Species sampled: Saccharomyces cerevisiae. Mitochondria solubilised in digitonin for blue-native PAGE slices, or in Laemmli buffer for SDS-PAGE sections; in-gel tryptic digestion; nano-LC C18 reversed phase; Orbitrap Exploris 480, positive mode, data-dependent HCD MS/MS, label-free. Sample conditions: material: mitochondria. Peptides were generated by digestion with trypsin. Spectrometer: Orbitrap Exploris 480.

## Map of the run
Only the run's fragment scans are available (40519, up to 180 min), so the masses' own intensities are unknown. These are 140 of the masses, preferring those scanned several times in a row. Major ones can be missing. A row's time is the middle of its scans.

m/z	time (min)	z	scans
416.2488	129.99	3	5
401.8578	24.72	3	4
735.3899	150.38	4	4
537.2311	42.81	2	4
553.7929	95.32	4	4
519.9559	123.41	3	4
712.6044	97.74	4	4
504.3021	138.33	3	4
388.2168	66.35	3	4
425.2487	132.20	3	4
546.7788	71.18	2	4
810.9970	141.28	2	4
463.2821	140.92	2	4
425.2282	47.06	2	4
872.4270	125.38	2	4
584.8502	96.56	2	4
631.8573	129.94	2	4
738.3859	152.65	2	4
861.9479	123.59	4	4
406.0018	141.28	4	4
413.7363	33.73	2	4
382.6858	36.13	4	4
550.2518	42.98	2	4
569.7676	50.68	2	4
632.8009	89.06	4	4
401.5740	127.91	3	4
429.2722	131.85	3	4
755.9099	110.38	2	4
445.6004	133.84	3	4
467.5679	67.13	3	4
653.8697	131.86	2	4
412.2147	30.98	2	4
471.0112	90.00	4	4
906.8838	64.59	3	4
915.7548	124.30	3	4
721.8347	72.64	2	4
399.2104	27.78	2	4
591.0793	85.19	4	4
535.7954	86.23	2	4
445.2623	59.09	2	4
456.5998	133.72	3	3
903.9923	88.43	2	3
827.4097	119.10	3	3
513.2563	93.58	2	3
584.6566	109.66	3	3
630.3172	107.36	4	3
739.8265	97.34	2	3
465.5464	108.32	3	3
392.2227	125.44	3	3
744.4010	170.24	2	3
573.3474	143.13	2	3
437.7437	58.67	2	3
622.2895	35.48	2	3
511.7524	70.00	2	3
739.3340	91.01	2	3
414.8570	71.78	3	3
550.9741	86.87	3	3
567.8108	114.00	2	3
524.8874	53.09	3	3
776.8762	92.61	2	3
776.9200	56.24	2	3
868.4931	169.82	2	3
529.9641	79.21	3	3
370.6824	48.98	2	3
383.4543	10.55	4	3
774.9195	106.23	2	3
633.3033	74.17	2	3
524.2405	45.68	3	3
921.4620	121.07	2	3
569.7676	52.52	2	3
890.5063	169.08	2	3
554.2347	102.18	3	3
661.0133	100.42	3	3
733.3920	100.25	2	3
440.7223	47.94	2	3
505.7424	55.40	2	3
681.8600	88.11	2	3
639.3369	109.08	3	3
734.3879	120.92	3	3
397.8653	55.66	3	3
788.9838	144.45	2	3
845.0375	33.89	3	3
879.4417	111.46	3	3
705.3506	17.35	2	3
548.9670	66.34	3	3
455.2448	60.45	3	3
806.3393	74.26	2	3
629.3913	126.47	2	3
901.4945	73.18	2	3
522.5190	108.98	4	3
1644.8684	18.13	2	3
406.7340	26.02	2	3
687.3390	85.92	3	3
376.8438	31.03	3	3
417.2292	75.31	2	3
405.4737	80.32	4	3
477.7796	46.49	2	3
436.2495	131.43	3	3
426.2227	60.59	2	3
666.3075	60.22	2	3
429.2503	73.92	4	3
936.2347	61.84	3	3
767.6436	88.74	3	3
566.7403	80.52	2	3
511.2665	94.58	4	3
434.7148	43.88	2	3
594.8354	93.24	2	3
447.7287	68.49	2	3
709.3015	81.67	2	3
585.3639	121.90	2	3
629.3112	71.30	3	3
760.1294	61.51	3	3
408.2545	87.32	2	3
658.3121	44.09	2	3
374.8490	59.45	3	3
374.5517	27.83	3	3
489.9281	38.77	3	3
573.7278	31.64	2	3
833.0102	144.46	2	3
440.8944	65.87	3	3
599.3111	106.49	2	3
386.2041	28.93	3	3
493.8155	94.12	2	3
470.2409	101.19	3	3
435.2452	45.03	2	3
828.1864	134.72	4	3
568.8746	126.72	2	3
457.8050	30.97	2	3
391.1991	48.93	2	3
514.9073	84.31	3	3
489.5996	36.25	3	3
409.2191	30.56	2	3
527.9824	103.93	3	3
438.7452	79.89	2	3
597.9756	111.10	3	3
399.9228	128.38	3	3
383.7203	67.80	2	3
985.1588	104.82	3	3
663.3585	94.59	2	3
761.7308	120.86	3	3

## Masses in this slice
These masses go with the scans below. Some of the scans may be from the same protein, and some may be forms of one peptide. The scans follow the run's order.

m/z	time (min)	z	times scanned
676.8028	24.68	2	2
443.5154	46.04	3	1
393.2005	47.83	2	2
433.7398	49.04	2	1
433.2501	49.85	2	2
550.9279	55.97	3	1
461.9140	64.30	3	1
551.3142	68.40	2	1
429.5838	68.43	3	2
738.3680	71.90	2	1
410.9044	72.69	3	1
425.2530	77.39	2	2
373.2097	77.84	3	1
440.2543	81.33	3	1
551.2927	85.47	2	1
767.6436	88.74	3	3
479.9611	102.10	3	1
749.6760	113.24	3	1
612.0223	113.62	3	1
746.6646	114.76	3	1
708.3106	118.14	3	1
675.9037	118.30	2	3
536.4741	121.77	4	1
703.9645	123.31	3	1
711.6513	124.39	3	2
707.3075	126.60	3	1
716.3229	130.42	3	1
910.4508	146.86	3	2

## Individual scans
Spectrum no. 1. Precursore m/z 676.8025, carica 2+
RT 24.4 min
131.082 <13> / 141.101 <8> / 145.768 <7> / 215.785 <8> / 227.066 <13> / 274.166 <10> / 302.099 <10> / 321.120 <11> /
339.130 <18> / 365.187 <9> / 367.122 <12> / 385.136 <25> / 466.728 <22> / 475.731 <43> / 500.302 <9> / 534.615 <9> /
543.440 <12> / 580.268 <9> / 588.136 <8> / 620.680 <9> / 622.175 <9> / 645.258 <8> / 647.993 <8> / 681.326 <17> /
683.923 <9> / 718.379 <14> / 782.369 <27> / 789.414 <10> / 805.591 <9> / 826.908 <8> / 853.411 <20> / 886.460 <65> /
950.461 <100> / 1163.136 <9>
Possible peptides:
#1 EDGTPATTSQM(+15.99)AK, probability 0.99
Protein: Cytochrome c1, heme protein, mitochondrial (CYT1, P07143)
Interpreted peaks: y9 (950.461), y9-64 (886.460), y9^2 (475.731), y7 (782.369), b4-18 (385.136), y9-18^2 (466.728), y8 (853.411), y6 (681.326), b2-18 (227.066), y8-64 (789.414), b3 (302.099), y3 (365.187), y5 (580.268)

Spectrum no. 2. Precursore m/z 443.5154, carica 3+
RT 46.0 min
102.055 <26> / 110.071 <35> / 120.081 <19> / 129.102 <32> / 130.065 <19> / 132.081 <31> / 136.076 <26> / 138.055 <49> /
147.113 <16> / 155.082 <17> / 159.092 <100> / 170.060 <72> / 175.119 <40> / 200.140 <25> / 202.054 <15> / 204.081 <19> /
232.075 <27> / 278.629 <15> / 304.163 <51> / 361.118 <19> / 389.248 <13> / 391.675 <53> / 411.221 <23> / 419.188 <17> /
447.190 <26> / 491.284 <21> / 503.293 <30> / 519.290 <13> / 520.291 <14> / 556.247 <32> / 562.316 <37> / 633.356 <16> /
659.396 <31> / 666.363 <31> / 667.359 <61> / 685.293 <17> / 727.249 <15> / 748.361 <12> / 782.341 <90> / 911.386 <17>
Possible peptides:
#1 WC(+57.02)AEPEHDER, probability 0.99
Protein: Cytochrome c1, heme protein, mitochondrial (CYT1, P07143)
Interpreted peaks: imm W (159.092), y6 (782.341), y6^2 (391.675), y2 (304.163), y1 (175.119), imm H (110.071), y4 (556.247), C(+57.02)A internal (232.075), imm E (102.055), y7-18^2 (447.190), C(+57.02)A-28 internal (204.081), C(+57.02)AE internal (361.118), y7 (911.386), y3 (419.188), y5 (685.293), y4^2 (278.629)

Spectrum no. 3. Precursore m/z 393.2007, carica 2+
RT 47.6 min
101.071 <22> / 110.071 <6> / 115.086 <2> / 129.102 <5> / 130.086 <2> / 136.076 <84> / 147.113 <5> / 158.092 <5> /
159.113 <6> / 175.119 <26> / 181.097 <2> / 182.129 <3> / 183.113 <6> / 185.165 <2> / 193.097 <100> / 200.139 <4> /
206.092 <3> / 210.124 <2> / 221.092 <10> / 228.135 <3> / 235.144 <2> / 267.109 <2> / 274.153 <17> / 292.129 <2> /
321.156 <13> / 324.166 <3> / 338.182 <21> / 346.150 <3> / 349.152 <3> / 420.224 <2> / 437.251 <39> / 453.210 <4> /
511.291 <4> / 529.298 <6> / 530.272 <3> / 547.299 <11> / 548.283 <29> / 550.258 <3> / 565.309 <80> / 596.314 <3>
Possible peptides:
#1 FSGGVYR, probability 0.85
#2 other, probability 0.15
Protein: Acyl-CoA desaturase 1 (OLE1, P21147)
Interpreted peaks: imm Y (136.076), y3 (437.251), y1 (175.119), y2 (338.182), y2-17 (321.156), y1-17 (158.092), b4 (349.152), b3 (292.129), y3-17 (420.224)

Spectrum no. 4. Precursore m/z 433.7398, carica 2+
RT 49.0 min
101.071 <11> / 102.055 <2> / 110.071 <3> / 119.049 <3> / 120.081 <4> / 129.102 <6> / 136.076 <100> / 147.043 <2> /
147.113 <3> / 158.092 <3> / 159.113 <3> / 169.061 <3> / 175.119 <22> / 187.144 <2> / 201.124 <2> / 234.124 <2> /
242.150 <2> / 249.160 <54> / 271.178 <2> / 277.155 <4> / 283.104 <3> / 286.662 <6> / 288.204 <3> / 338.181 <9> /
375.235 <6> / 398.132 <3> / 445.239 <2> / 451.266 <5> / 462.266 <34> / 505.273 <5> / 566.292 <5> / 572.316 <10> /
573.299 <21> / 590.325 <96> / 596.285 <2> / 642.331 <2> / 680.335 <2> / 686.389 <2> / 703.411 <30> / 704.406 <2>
Possible peptides:
#1 YLQSSIR, probability 0.99
Protein: Methyltransferase OMS1, mitochondrial (OMS1, Q06668)
Interpreted peaks: imm Y (136.076), y5 (590.325), a2 (249.160), y4 (462.266), y6 (703.411), y1 (175.119), y5-17 (573.299), imm Q (101.071), y5-18 (572.316), y3 (375.235), y5-18^2 (286.662), b2 (277.155), y1-17 (158.092), y2 (288.204), LQ internal (242.150), y4-17 (445.239), y6-17 (686.389), SI internal (201.124), y2-17 (271.178)

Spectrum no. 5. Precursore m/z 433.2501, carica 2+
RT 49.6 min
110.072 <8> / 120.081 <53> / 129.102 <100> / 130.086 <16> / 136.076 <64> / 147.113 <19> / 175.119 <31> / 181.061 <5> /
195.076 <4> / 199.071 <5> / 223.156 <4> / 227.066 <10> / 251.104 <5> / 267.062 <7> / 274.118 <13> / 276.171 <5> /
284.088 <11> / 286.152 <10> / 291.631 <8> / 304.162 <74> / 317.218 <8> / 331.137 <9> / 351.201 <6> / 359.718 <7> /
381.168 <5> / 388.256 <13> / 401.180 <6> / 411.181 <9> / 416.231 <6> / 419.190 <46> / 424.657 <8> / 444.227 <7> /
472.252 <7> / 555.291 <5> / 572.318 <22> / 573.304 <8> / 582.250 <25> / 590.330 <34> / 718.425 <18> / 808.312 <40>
Possible peptides:
#1 FKW(+15.99)AGIK, probability 0.90
Protein: Cytochrome c1, heme protein, mitochondrial (CYT1, P07143)
Interpreted peaks: y1-18 (129.102), imm F (120.081), y5 (590.330), y1 (147.113), y6 (718.425), y1-17 (130.086), y4 (388.256), y5-17 (573.304), y3 (317.218), y6^2 (359.718), W(+15.99)AGI internal (444.227), y6-17^2 (351.201), b2 (276.171)

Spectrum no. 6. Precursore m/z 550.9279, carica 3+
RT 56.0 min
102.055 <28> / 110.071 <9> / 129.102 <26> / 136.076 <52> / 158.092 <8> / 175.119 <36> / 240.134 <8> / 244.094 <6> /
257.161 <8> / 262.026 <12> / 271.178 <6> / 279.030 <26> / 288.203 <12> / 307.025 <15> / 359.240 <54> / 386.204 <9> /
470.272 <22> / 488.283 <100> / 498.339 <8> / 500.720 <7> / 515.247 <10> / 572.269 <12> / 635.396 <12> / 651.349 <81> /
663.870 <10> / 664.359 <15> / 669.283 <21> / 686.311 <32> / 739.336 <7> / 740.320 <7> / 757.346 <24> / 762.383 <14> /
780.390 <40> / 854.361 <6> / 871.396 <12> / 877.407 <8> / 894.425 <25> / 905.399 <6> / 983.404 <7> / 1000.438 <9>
Possible peptides:
#1 KQEEGNANEYEALR, probability 0.99
Protein: Methyltransferase OMS1, mitochondrial (OMS1, Q06668)
Interpreted peaks: y4 (488.283), y5 (651.349), y3 (359.240), imm Y (136.076), y6 (780.390), y1 (175.119), b6 (686.311), imm E (102.055), y7 (894.425), b7 (757.346), y4-18 (470.272), b6-17 (669.283), y6-18 (762.383), b5 (572.269), y2 (288.203), b8 (871.396), b4 (515.247), b3 (386.204), b9 (1000.438), y7-17 (877.407), b2 (257.161), b2-17 (240.134), y1-17 (158.092), b7-17 (740.320), b9-17 (983.404), b7-18 (739.336), b9^2 (500.720), NE internal (244.094), y2-17 (271.178), b8-17 (854.361)

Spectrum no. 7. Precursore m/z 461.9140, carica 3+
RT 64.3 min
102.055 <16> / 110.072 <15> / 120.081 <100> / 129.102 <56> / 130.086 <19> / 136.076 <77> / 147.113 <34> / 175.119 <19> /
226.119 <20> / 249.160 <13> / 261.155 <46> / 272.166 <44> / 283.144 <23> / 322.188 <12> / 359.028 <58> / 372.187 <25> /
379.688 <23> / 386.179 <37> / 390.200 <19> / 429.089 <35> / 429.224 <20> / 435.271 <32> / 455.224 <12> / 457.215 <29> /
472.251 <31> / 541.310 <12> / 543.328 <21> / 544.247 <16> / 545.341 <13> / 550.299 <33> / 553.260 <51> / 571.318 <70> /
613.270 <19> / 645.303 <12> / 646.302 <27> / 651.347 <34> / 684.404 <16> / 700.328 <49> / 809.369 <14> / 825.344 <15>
Possible peptides:
#1 TQK(+57.02)GVIFYENK, probability 0.50
#2 (+57.02)-TQKGVIFYENK, probability 0.20
#3 other, probability 0.30
Protein: Alcohol dehydrogenase 3, mitochondrial (ADH3, P07246), if the peptide is right
Interpreted peaks (first sequence): imm F (120.081), imm Y (136.076), b5 (571.318), y1-18 (129.102), y4 (553.260), y5 (700.328), y2 (261.155), y1 (147.113), b4 (472.251), y3-18 (372.187), a5 (543.328), y3 (390.200), y1-17 (130.086), b6 (684.404), imm E (102.055), b4-17 (455.224)

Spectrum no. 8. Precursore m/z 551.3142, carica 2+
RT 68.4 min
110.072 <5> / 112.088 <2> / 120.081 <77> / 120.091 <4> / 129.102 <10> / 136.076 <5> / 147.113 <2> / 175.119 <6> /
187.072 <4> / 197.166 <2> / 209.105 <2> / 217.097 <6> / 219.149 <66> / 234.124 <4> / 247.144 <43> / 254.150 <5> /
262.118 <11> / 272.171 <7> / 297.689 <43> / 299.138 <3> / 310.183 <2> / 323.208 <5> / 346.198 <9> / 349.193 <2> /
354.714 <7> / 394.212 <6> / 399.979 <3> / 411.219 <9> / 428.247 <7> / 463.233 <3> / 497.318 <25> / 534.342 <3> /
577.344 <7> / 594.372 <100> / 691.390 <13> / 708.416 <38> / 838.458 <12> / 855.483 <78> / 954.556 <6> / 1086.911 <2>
Possible peptides:
#1 FVFNPPKPR, probability 0.99
Protein: Cytochrome c1, heme protein, mitochondrial (CYT1, P07143)
Interpreted peaks: y5 (594.372), y7 (855.483), imm F (120.081), a2 (219.149), b2 (247.144), y5^2 (297.689), y6 (708.416), y4 (497.318), y6-17 (691.390), y7-17 (838.458), FN internal (262.118), y6-17^2 (346.198), y7^2 (428.247), y5-17 (577.344), y2 (272.171), y6^2 (354.714), y1 (175.119), b3 (394.212), y8 (954.556), PPK internal (323.208), FN-28 internal (234.124), imm R-17 (112.088)

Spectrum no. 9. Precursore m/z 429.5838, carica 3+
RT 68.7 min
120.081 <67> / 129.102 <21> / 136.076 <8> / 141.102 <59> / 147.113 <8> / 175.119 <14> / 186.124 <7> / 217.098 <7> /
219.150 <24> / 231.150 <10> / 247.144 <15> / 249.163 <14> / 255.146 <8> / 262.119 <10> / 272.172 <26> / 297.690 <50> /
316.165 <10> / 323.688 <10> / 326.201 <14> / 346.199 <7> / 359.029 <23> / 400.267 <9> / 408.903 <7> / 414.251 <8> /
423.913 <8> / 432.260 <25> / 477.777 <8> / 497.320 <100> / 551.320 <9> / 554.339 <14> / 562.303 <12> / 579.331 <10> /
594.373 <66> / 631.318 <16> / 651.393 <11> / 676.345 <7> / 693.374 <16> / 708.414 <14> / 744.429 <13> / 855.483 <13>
Relative to scan 8, the neutral mass is about 185.12 Da heavier. Recurring here: scan 8's y1, y2, y4, y5, y5^2, y6 and y7. Moved by the same mass: that scan's b2 to 432.260 (b3 here), b3 to 579.331 (b4 here).
Possible peptides:
#1 K(+57.02)FVFNPPKPR, probability 0.65
#2 (+57.02)-KFVFNPPKPR, probability 0.25
Protein: Cytochrome c1, heme protein, mitochondrial (CYT1, P07143)
Interpreted peaks (first sequence): y4 (497.320), imm F (120.081), y5 (594.373), y5^2 (297.690), y2 (272.172), b3 (432.260), FV-28 internal (219.150), b5 (693.374), FV internal (247.144), y4^2 (249.163), y1 (175.119), y6 (708.414), y7 (855.483), b4-17 (562.303), b4 (579.331), FN internal (262.119), b2-17 (316.165), y9^2 (551.320), y3 (400.267), parent-17^3 (423.913), y2-17 (255.146), b3-18 (414.251), y8^2 (477.777), b5-17 (676.345), y6-17^2 (346.199)

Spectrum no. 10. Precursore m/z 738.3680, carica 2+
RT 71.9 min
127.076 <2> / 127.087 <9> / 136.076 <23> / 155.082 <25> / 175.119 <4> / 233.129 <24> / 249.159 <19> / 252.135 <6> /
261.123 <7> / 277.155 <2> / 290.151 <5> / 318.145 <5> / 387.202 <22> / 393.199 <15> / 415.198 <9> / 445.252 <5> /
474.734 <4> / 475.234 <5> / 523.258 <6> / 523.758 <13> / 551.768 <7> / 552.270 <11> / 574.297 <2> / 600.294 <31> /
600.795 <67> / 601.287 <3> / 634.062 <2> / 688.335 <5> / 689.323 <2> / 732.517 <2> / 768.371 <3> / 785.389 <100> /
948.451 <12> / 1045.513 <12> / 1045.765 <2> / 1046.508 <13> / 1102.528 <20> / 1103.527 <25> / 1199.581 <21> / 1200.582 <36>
Possible peptides:
#1 YIPGPYPNEQAAR, probability 0.99
Protein: Cytochrome c1, heme protein, mitochondrial (CYT1, P07143)
Interpreted peaks: y7 (785.389), y11^2 (600.294), PG internal (155.082), y10 iso1 (1103.527), PY-28 internal (233.129), imm Y (136.076), y11 (1199.581), y10 (1102.528), a2 (249.159), y7^2 (393.199), y9 iso1 (1046.508), y8 (948.451), y9 (1045.513), PG-28 internal (127.087), PGPY internal (415.198), y10^2 (551.768), PY internal (261.123), y9^2 (523.258), PGP internal (252.135), GPY internal (318.145), y8^2 iso1 (475.234), y6 (688.335), y4 (445.252), y8^2 (474.734), y1 (175.119), y7-17 (768.371), b2 (277.155), y5 (574.297)

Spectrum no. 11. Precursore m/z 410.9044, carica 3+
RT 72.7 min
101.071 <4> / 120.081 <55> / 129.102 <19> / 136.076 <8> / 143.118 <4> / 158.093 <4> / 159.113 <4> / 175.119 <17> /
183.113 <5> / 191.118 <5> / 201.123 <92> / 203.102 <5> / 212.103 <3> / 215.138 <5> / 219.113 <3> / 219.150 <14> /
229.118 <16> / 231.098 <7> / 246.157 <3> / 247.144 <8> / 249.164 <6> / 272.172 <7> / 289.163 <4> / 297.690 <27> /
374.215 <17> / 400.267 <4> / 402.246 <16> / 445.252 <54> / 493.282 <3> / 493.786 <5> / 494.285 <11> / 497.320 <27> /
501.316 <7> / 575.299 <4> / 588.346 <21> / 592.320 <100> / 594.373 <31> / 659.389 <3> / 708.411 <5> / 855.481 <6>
Possible peptides: no peptide assigned

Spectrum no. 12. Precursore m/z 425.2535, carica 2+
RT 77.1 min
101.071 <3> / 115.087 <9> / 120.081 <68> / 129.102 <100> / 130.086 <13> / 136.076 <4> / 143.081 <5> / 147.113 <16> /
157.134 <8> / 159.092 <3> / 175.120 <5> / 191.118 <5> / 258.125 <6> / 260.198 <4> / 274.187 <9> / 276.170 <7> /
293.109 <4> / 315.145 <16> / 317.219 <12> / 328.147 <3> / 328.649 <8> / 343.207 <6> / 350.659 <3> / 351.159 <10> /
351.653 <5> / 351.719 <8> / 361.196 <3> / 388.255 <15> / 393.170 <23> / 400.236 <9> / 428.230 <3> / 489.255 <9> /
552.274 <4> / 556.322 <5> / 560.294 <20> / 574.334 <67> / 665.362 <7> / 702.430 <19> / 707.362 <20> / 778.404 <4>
Compared with scan 5, this peptide measures about 15.99 Da lighter. Recurring here: that scan's b2, y1, y3 and y4. Moved by the same mass, divided by the ion's charge: scan 5's y5 to 574.334, y6 to 702.430, y6^2 to 351.719.
Possible peptides:
#1 FKWAGIK, probability 0.99
Protein: Cytochrome c1, heme protein, mitochondrial (CYT1, P07143)
Interpreted peaks: y1-18 (129.102), imm F (120.081), y5 (574.334), y6 (702.430), y1 (147.113), WAG internal (315.145), y4 (388.255), y1-17 (130.086), y3 (317.219), y6^2 (351.719), b2 (276.170), y6-17^2 (343.207), WA internal (258.125), y2 (260.198), WAGI internal (428.230), imm W (159.092)

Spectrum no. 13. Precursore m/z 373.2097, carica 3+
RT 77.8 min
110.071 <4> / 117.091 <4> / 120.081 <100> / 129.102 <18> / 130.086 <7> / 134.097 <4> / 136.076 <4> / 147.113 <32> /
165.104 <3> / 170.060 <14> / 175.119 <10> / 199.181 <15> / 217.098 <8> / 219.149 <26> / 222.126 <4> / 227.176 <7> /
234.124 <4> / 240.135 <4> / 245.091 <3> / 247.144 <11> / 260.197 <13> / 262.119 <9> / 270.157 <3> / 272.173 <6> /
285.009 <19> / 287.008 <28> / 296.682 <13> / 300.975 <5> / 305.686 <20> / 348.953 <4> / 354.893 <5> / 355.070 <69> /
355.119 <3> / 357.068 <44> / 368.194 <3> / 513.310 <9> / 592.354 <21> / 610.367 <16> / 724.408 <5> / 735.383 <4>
Compared with scan 8, this peptide measures about 15.99 Da heavier. The peaks in common include that scan's b2, y1 and y2. Moved by the same mass, divided by the ion's charge: that scan's y4 to 513.310, y5 to 610.367, y5^2 to 305.686, y6 to 724.408.
Possible peptides:
#1 FVFNPP(+15.99)KPR, probability 0.60
#2 FVFNPPKP(+15.99)R, probability 0.10
#3 other, probability 0.30
Protein: Cytochrome c1, heme protein, mitochondrial (CYT1, P07143), if the peptide is right
Interpreted peaks (first sequence): imm F (120.081), a2 (219.149), y5^2 (305.686), y5 (610.367), b2 (247.144), y1 (175.119), y4 (513.310), y2 (272.173), y6 (724.408)

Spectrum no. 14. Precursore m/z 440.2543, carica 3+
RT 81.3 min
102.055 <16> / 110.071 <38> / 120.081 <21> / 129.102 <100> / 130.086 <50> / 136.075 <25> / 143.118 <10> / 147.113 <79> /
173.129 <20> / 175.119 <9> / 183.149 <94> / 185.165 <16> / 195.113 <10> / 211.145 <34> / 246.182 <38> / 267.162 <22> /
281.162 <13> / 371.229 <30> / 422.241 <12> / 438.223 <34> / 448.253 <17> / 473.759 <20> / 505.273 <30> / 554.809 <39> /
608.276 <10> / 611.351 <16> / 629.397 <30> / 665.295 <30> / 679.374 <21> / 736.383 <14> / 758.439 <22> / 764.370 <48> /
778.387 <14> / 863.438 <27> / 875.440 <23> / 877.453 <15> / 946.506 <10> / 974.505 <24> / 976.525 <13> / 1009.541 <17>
Possible peptides:
#1 PLVGGHEGAGVVVK, probability 0.99
Protein: Alcohol dehydrogenase 3, mitochondrial (ADH3, P07246)
Interpreted peaks: y1-18 (129.102), a2 (183.149), y1 (147.113), y1-17 (130.086), y12^2 (554.809), y2 (246.182), imm H (110.071), b10^2 (438.223), b2 (211.145), y11^2 (505.273), y7 (629.397), b11 (974.505), b10 (875.440), y8 (758.439), y3^2 (173.129), y11 (1009.541), y9^2 (448.253), y13^2 (611.351), imm E (102.055), b6^2 (281.162), a11 (946.506)

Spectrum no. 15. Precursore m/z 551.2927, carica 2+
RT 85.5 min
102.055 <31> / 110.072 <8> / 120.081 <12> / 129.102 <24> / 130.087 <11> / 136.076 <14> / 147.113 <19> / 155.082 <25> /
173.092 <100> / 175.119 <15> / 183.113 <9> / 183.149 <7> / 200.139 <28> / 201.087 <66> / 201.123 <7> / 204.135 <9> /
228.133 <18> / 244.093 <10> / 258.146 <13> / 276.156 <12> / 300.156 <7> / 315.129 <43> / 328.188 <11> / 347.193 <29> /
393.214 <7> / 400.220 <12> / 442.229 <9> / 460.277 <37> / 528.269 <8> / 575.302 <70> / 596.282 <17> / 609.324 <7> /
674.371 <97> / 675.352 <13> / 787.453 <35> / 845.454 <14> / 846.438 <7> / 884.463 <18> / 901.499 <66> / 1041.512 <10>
Possible peptides:
#1 AENLVDLAEK, probability 0.99
Protein: Methyltransferase OMS1, mitochondrial (OMS1, Q06668)
Interpreted peaks: a2 (173.092), y6 (674.371), y5 (575.302), y8 (901.499), b2 (201.087), b3 (315.129), y4 (460.277), y7 (787.453), imm E (102.055), y3 (347.193), NL-28 internal (200.139), y1-18 (129.102), y1 (147.113), NL internal (228.133), y2-18 (258.146), y2 (276.156), y1-17 (130.087), LVD internal (328.188), EN internal (244.093), NLVD internal (442.229), DLA internal (300.156)

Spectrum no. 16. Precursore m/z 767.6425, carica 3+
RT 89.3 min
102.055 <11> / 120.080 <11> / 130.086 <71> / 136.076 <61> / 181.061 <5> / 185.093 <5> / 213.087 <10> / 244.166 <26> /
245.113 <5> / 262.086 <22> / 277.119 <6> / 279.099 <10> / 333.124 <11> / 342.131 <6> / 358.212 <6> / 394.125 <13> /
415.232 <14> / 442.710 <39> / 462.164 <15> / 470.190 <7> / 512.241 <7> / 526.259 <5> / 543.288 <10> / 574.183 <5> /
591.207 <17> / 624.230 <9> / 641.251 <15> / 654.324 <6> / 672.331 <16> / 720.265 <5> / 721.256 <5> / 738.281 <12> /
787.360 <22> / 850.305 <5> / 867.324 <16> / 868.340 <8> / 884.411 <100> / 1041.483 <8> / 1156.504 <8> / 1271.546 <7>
Possible peptides: no confident match

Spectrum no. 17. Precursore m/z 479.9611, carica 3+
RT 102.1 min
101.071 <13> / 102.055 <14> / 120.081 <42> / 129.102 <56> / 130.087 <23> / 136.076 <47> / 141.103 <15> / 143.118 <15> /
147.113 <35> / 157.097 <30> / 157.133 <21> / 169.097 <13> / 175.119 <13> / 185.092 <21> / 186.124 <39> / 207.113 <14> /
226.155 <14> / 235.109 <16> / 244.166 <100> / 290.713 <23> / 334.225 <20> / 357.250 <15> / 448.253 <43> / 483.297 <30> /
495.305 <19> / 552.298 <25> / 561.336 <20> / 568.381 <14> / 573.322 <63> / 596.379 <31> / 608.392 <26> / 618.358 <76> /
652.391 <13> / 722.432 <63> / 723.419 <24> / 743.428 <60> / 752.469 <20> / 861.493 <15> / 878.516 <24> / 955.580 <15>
Possible peptides:
#1 SPIK(+57.02)IVGLSELPK, probability 0.70
#2 other, probability 0.30
Protein: Alcohol dehydrogenase 3, mitochondrial (ADH3, P07246), if the peptide is right
Interpreted peaks: y2 (244.166), y5 (573.322), y7 (743.428), y1-18 (129.102), y1 (147.113), b5 (596.379), b4 (483.297), a2 (157.097), y1-17 (130.087), b2 (185.092), b7 (752.469), y3 (357.250), y9 (955.580), y2-18 (226.155), imm E (102.055), a5 (568.381)

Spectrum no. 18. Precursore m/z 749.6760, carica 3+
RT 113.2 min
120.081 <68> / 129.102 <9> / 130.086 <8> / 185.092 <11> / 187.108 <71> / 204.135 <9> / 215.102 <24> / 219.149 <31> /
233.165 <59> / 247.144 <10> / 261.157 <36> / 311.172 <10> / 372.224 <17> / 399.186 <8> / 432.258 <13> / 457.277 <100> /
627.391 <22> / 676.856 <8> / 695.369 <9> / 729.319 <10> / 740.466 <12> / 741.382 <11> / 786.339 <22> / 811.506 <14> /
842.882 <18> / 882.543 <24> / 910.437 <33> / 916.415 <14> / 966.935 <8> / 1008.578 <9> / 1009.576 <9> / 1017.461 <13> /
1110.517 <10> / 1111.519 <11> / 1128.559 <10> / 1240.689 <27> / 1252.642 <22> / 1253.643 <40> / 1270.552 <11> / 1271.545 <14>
Possible peptides:
#1 DVTTFLNWC(+57.02)AEPEHDERK, probability 0.90
Protein: Cytochrome c1, heme protein, mitochondrial (CYT1, P07143)
Interpreted peaks: a2 (187.108), imm F (120.081), y7 (910.437), b2 (215.102), y10 iso1 (1271.545), y3 (432.258), y10 (1270.552), y9 iso1 (1111.519), y9 (1110.517), y1-18 (129.102), b4-18 (399.186), y1-17 (130.086)

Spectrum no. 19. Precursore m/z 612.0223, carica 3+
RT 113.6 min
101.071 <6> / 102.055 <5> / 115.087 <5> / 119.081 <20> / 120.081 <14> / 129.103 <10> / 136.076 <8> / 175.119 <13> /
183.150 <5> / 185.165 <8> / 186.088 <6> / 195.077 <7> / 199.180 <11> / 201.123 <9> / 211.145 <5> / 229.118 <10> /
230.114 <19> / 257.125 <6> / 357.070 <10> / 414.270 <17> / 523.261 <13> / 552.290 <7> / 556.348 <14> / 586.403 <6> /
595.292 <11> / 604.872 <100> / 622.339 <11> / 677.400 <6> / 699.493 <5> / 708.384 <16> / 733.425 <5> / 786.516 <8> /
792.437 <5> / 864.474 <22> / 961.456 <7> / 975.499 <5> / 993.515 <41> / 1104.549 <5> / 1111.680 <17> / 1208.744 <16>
Possible peptides:
#1 AANQGALPPDLSLIVKAR, probability 0.90
Protein: Cytochrome c1, heme protein, mitochondrial (CYT1, P07143)
Interpreted peaks: y11^2 (604.872), y10 (1111.680), y11 (1208.744), y10^2 (556.348), y1 (175.119), y7 (786.516), y5 (586.403), imm Q (101.071), b3 (257.125), a2 (115.087), y6 (699.493)

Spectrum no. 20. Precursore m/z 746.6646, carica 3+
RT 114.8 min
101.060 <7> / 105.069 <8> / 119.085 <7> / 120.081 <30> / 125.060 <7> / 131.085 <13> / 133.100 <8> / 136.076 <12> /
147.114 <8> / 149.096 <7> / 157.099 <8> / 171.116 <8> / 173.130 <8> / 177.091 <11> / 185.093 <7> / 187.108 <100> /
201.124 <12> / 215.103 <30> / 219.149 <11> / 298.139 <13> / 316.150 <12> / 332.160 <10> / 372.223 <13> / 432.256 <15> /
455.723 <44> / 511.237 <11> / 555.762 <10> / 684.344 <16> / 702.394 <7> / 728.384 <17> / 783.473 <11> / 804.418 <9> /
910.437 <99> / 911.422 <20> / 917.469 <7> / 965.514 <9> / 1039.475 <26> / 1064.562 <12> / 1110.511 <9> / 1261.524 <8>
Compared with scan 18, this peptide measures about 9.03 Da lighter. The peaks in common include that scan's b2, y3, y7 and y9. Shifted by that mass: that scan's y10 to 1261.524.
Possible peptides:
#1 DVTTFLNWC(+47.98)AEPEHDERK, probability 0.85
#2 other, probability 0.15
Protein: Cytochrome c1, heme protein, mitochondrial (CYT1, P07143)
Interpreted peaks: a2 (187.108), y7 (910.437), y7^2 (455.723), imm F (120.081), b2 (215.103), y8 (1039.475), y5 (684.344), y3 (432.256), b3-18 (298.139), b3 (316.150), VT internal (201.124), y8-18^2 (511.237), y9^2 (555.762), y9 (1110.511), y10 (1261.524), y1 (147.114), VT-28 internal (173.130)

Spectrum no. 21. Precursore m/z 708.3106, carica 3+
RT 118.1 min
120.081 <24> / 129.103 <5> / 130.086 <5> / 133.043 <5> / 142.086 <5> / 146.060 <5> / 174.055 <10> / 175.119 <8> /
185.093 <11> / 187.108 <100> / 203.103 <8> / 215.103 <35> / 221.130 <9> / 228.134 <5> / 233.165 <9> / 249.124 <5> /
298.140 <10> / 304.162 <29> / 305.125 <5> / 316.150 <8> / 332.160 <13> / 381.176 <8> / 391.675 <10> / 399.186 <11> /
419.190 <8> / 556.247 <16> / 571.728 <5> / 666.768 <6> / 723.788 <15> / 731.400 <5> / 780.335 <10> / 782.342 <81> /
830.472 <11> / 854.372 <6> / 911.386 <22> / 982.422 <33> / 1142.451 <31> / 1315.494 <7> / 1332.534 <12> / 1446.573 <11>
Relative to scan 2, this peptide measures about 794.39 Da heavier. The peaks in common include scan 2's y1, y2, y3, y4, y6, y6^2 and y7.
Possible peptides:
#1 DVTTFLNW(+3.99)C(+57.02)AEPEHDER, probability 0.90
Protein: Cytochrome c1, heme protein, mitochondrial (CYT1, P07143)
Interpreted peaks: a2 (187.108), y6 (782.342), b2 (215.103), y8 (982.422), y9 (1142.451), y2 (304.162), imm F (120.081), y7 (911.386), y4 (556.247), y11^2 (723.788), y10 (1332.534), TT-18 internal (185.093), b4-18 (399.186), y11 (1446.573), y6^2 (391.675), y12^2 (780.335), b3-18 (298.140), TF-28 internal (221.130), y1 (175.119), TT internal (203.103), y3 (419.190), b3 (316.150), y10-17 (1315.494), y10^2 (666.768), TF internal (249.124), y9^2 (571.728), LN internal (228.134), NW(+3.99) internal (305.125), imm C(cam) (133.043)

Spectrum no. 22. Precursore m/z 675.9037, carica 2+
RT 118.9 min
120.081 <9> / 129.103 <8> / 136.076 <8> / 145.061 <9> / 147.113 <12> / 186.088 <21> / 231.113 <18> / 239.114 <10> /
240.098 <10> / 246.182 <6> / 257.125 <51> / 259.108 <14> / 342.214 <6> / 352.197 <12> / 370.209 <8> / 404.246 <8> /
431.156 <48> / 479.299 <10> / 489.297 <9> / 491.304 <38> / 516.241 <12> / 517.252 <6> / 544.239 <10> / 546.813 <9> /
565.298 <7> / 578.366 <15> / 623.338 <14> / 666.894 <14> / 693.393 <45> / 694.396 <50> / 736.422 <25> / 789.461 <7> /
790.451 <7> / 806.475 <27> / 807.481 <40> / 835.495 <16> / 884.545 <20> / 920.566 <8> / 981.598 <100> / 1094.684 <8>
Possible peptides:
#1 QGALPPDLSLIVK, probability 0.99
Protein: Cytochrome c1, heme protein, mitochondrial (CYT1, P07143)
Interpreted peaks: y9 (981.598), b3 (257.125), y9^2 (491.304), b2 (186.088), y8 (884.545), PPDLSL internal (623.338), parent-18^2 (666.894), y1 (147.113), b4-18 (352.197), b3-17 (240.098), b3-18 (239.114), b4 (370.209), y1-18 (129.103), y10 (1094.684), y2 (246.182), a4 (342.214)

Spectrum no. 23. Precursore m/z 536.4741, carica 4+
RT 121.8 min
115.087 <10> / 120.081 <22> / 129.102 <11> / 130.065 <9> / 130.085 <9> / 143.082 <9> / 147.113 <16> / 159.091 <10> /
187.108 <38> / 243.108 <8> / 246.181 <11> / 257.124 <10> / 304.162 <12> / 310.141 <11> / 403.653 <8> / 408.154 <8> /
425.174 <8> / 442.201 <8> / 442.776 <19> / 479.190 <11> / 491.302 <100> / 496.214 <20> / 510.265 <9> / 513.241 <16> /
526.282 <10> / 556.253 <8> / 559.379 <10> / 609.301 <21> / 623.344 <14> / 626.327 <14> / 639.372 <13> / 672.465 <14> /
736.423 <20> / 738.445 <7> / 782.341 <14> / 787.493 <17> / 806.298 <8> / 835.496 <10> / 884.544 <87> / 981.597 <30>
Possible peptides: none found

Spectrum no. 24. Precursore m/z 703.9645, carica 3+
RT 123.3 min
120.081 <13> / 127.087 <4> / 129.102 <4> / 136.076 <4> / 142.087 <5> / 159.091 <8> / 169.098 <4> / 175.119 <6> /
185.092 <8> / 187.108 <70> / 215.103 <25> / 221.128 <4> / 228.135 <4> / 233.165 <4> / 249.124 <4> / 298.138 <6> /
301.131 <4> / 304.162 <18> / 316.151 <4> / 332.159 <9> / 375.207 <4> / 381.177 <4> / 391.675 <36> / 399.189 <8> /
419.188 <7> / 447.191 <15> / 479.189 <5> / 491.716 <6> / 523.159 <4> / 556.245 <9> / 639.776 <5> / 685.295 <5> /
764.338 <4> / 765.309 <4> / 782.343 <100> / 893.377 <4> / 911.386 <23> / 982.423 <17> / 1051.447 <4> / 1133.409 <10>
Relative to scan 20, this peptide measures about 128.10 Da lighter. Recurring here: scan 20's b2 and b3. Moved by the same mass, divided by the ion's charge: that scan's y3 to 304.162 (y2 here), y5 to 556.245 (y4 here), y7 to 782.343 (y6 here), y7^2 to 391.675 (y6^2 here), y8 to 911.386 (y7 here).
Possible peptides:
#1 DVTTFLNWC(+47.98)AEPEHDER, probability 0.90
Protein: Cytochrome c1, heme protein, mitochondrial (CYT1, P07143)
Interpreted peaks: y6 (782.343), a2 (187.108), y6^2 (391.675), b2 (215.103), y7 (911.386), y2 (304.162), y8 (982.423), y7-18^2 (447.191), imm F (120.081), y9 (1133.409), y4 (556.245), imm W (159.091), b4-18 (399.189), y3 (419.188), b3-18 (298.138), y1 (175.119), y8^2 (491.716), y5 (685.295), PEHD internal (479.189), NWC(+47.98)A internal (523.159), TF internal (249.124), NW internal (301.131), b3 (316.151), TF-28 internal (221.128), y7-18 (893.377), LN internal (228.135), y6-18 (764.338)

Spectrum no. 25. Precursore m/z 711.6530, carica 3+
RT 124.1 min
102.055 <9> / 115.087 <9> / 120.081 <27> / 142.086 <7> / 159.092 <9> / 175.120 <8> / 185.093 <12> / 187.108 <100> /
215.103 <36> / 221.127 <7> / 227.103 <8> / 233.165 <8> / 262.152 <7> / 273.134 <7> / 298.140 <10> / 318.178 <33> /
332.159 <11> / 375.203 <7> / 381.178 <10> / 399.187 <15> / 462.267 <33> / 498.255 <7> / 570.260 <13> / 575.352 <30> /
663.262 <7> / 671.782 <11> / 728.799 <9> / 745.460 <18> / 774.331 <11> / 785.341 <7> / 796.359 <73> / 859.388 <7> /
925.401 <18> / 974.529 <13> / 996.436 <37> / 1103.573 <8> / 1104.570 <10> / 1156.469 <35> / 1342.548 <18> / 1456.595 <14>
Against scan 21, this peptide measures about 10.03 Da heavier. Recurring here: scan 21's b2 and y1. Shifted by that mass, divided by the ion's charge: that scan's y10 to 1342.548, y10^2 to 671.782, y11 to 1456.595, y11^2 to 728.799, y12^2 to 785.341.
Possible peptides:
#1 DVTTFLNWC(+57.02)AEPEHDE(+14.02)R, probability 0.90
Protein: Cytochrome c1, heme protein, mitochondrial (CYT1, P07143)
Interpreted peaks: a2 (187.108), y6 (796.359), y8 (996.436), b2 (215.103), y9 (1156.469), y2 (318.178), imm F (120.081), y7 (925.401), y10 (1342.548), b4-18 (399.187), y11 (1456.595), y4 (570.260), y10^2 (671.782), b3-18 (298.140), imm W (159.092), y11^2 (728.799), imm E (102.055), EP internal (227.103), y1 (175.120), y12^2 (785.341), FLN internal (375.203), y10-17^2 (663.262)

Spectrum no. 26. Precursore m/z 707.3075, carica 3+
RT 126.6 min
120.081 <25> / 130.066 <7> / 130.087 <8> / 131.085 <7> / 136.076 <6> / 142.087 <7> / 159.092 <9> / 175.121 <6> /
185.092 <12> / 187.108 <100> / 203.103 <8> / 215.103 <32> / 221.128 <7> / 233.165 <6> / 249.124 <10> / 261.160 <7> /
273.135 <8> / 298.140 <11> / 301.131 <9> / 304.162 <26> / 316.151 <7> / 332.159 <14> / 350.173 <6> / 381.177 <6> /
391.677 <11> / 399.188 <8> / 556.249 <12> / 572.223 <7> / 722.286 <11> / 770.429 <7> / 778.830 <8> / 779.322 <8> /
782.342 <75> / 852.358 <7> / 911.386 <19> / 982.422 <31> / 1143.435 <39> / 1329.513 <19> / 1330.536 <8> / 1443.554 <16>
Possible peptides:
#1 DVTTFLN(+0.98)WC(+57.02)AEPEHDER, probability 0.35
#2 other, probability 0.65
Protein: Cytochrome c1, heme protein, mitochondrial (CYT1, P07143), if the peptide is right
Interpreted peaks: a2 (187.108), y6 (782.342), b2 (215.103), y8 (982.422), y2 (304.162), imm F (120.081), y7 (911.386), y11 (1443.554), TTF-18 internal (332.159), y4 (556.249), TT-18 internal (185.092), y11^2 (722.286), b3-18 (298.140), y6^2 (391.677), TF internal (249.124), imm W (159.092), TT internal (203.103), y12^2 (778.830), b4-18 (399.188), TF-28 internal (221.128), y13^2 (852.358), b3 (316.151), FL internal (261.160), FL-28 internal (233.165), TTF internal (350.173), y1 (175.121)

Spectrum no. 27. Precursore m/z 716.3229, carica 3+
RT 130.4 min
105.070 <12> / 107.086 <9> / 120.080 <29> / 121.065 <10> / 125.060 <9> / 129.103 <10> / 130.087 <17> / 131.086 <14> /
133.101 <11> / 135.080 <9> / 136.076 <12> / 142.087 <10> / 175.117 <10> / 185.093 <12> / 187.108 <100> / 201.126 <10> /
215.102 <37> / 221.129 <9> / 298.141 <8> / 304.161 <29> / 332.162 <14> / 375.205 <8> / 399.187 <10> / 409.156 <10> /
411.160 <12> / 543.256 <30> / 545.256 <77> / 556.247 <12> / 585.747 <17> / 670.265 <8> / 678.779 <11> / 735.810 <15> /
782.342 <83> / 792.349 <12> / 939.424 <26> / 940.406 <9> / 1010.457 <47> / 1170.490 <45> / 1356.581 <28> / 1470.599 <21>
Against scan 25, the neutral mass is about 14.01 Da heavier. Recurring here: scan 25's b2 and y1. Moved by the same mass, divided by the ion's charge: that scan's y7 to 939.424, y8 to 1010.457, y9 to 1170.490, y10 to 1356.581, y10^2 to 678.779.
Possible peptides:
#1 DVTTFLNWC(+57.02)AE(+14.02)PE(+14.02)HDER, probability 0.85
#2 other, probability 0.15
Protein: Cytochrome c1, heme protein, mitochondrial (CYT1, P07143)
Interpreted peaks: a2 (187.108), y8 (1010.457), y9 (1170.490), b2 (215.102), imm F (120.080), y2 (304.161), y10 (1356.581), y7 (939.424), y11 (1470.599), y9^2 (585.747), y11^2 (735.810), y12^2 (792.349), y4 (556.247), y10^2 (678.779), y1 (175.117), b4-18 (399.187), FLN internal (375.205), y10-17^2 (670.265), b3-18 (298.141)

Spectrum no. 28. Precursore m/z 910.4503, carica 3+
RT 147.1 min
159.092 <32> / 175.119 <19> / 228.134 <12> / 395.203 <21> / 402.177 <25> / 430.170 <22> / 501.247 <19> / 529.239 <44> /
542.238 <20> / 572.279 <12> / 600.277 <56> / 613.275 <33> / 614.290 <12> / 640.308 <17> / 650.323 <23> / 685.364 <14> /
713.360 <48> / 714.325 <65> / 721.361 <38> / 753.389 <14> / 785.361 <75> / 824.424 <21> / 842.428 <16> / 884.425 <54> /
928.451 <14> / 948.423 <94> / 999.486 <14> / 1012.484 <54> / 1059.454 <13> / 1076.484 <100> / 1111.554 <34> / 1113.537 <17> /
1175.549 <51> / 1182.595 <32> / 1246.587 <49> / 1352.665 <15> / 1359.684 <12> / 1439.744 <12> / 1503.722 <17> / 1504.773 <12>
Possible peptides:
#1 AGDWVAISGAAGGLGSLAVQYATAM(+15.99)GYR, probability 0.99
Protein: Alcohol dehydrogenase 3, mitochondrial (ADH3, P07246)
Interpreted peaks: y9 (1076.484), y8 (948.423), y7 (785.361), y6 (714.325), b6 (600.277), y9-64 (1012.484), y8-64 (884.425), y10 (1175.549), y11 (1246.587), b7 (713.360), b5 (529.239), y7-64 (721.361), y10-64 (1111.554), y5 (613.275), y11-64 (1182.595), imm W (159.092), a4 (402.177), y6-64 (650.323), b4 (430.170), y3 (395.203), y4 (542.238), a5 (501.247), y1 (175.119), y14 (1503.722), b13 (1113.537), b16-18 (1352.665), a7 (685.364), b11 (999.486), b10 (928.451), y9-17 (1059.454), a6 (572.279), y12 (1359.684), VQ internal (228.134)

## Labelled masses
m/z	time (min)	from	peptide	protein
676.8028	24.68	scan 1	EDGTPATTSQM(+15.99)AK	CYT1
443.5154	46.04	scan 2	WC(+57.02)AEPEHDER	CYT1
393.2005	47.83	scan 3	FSGGVYR	OLE1
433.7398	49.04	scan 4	YLQSSIR	OMS1
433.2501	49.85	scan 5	FKW(+15.99)AGIK	CYT1
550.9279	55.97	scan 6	KQEEGNANEYEALR	OMS1
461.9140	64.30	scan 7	TQK(+57.02)GVIFYENK (uncertain)	ADH3, if the peptide is right
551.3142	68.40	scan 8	FVFNPPKPR	CYT1
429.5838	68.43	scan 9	K(+57.02)FVFNPPKPR (site uncertain)	CYT1
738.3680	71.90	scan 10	YIPGPYPNEQAAR	CYT1
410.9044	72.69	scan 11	not assigned	-
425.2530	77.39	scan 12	FKWAGIK	CYT1
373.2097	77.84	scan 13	FVFNPP(+15.99)KPR (uncertain)	CYT1, if the peptide is right
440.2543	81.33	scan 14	PLVGGHEGAGVVVK	ADH3
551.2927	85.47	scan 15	AENLVDLAEK	OMS1
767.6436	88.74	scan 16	not assigned	-
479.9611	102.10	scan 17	SPIK(+57.02)IVGLSELPK (uncertain)	ADH3, if the peptide is right
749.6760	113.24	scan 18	DVTTFLNWC(+57.02)AEPEHDERK	CYT1
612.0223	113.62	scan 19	AANQGALPPDLSLIVKAR	CYT1
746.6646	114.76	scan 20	DVTTFLNWC(+47.98)AEPEHDERK	CYT1
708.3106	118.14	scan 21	DVTTFLNW(+3.99)C(+57.02)AEPEHDER	CYT1
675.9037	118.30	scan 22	QGALPPDLSLIVK	CYT1
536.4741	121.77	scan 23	not assigned	-
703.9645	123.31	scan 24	DVTTFLNWC(+47.98)AEPEHDER	CYT1
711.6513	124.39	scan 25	DVTTFLNWC(+57.02)AEPEHDE(+14.02)R	CYT1
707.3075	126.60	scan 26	DVTTFLN(+0.98)WC(+57.02)AEPEHDER (only a guess)	CYT1, if the peptide is right
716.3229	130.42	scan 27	DVTTFLNWC(+57.02)AE(+14.02)PE(+14.02)HDER	CYT1
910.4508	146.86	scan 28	AGDWVAISGAAGGLGSLAVQYATAM(+15.99)GYR	ADH3

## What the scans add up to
- Scans 1, 2, 5, 8, 9, 10, 12, 18, 19, 20, 21, 22, 24, 25 and 27: 10 peptides of Cytochrome c1, heme protein, mitochondrial (CYT1, P07143). These scans cover residues 154-184, 237-267, 290-296 and 299-308 of its 309 residues. Scans 13 and 26 may belong here too.
- Scans 4, 6 and 15: 3 peptides of Methyltransferase OMS1, mitochondrial (OMS1, Q06668). These scans cover residues 140-153, 301-310 and 438-444 of its 471 residues.
- Scans 14 and 28: 2 peptides of Alcohol dehydrogenase 3, mitochondrial (ADH3, P07246). These scans cover residues 89-102 and 197-224 of its 375 residues. Scans 7 and 17 may belong here too.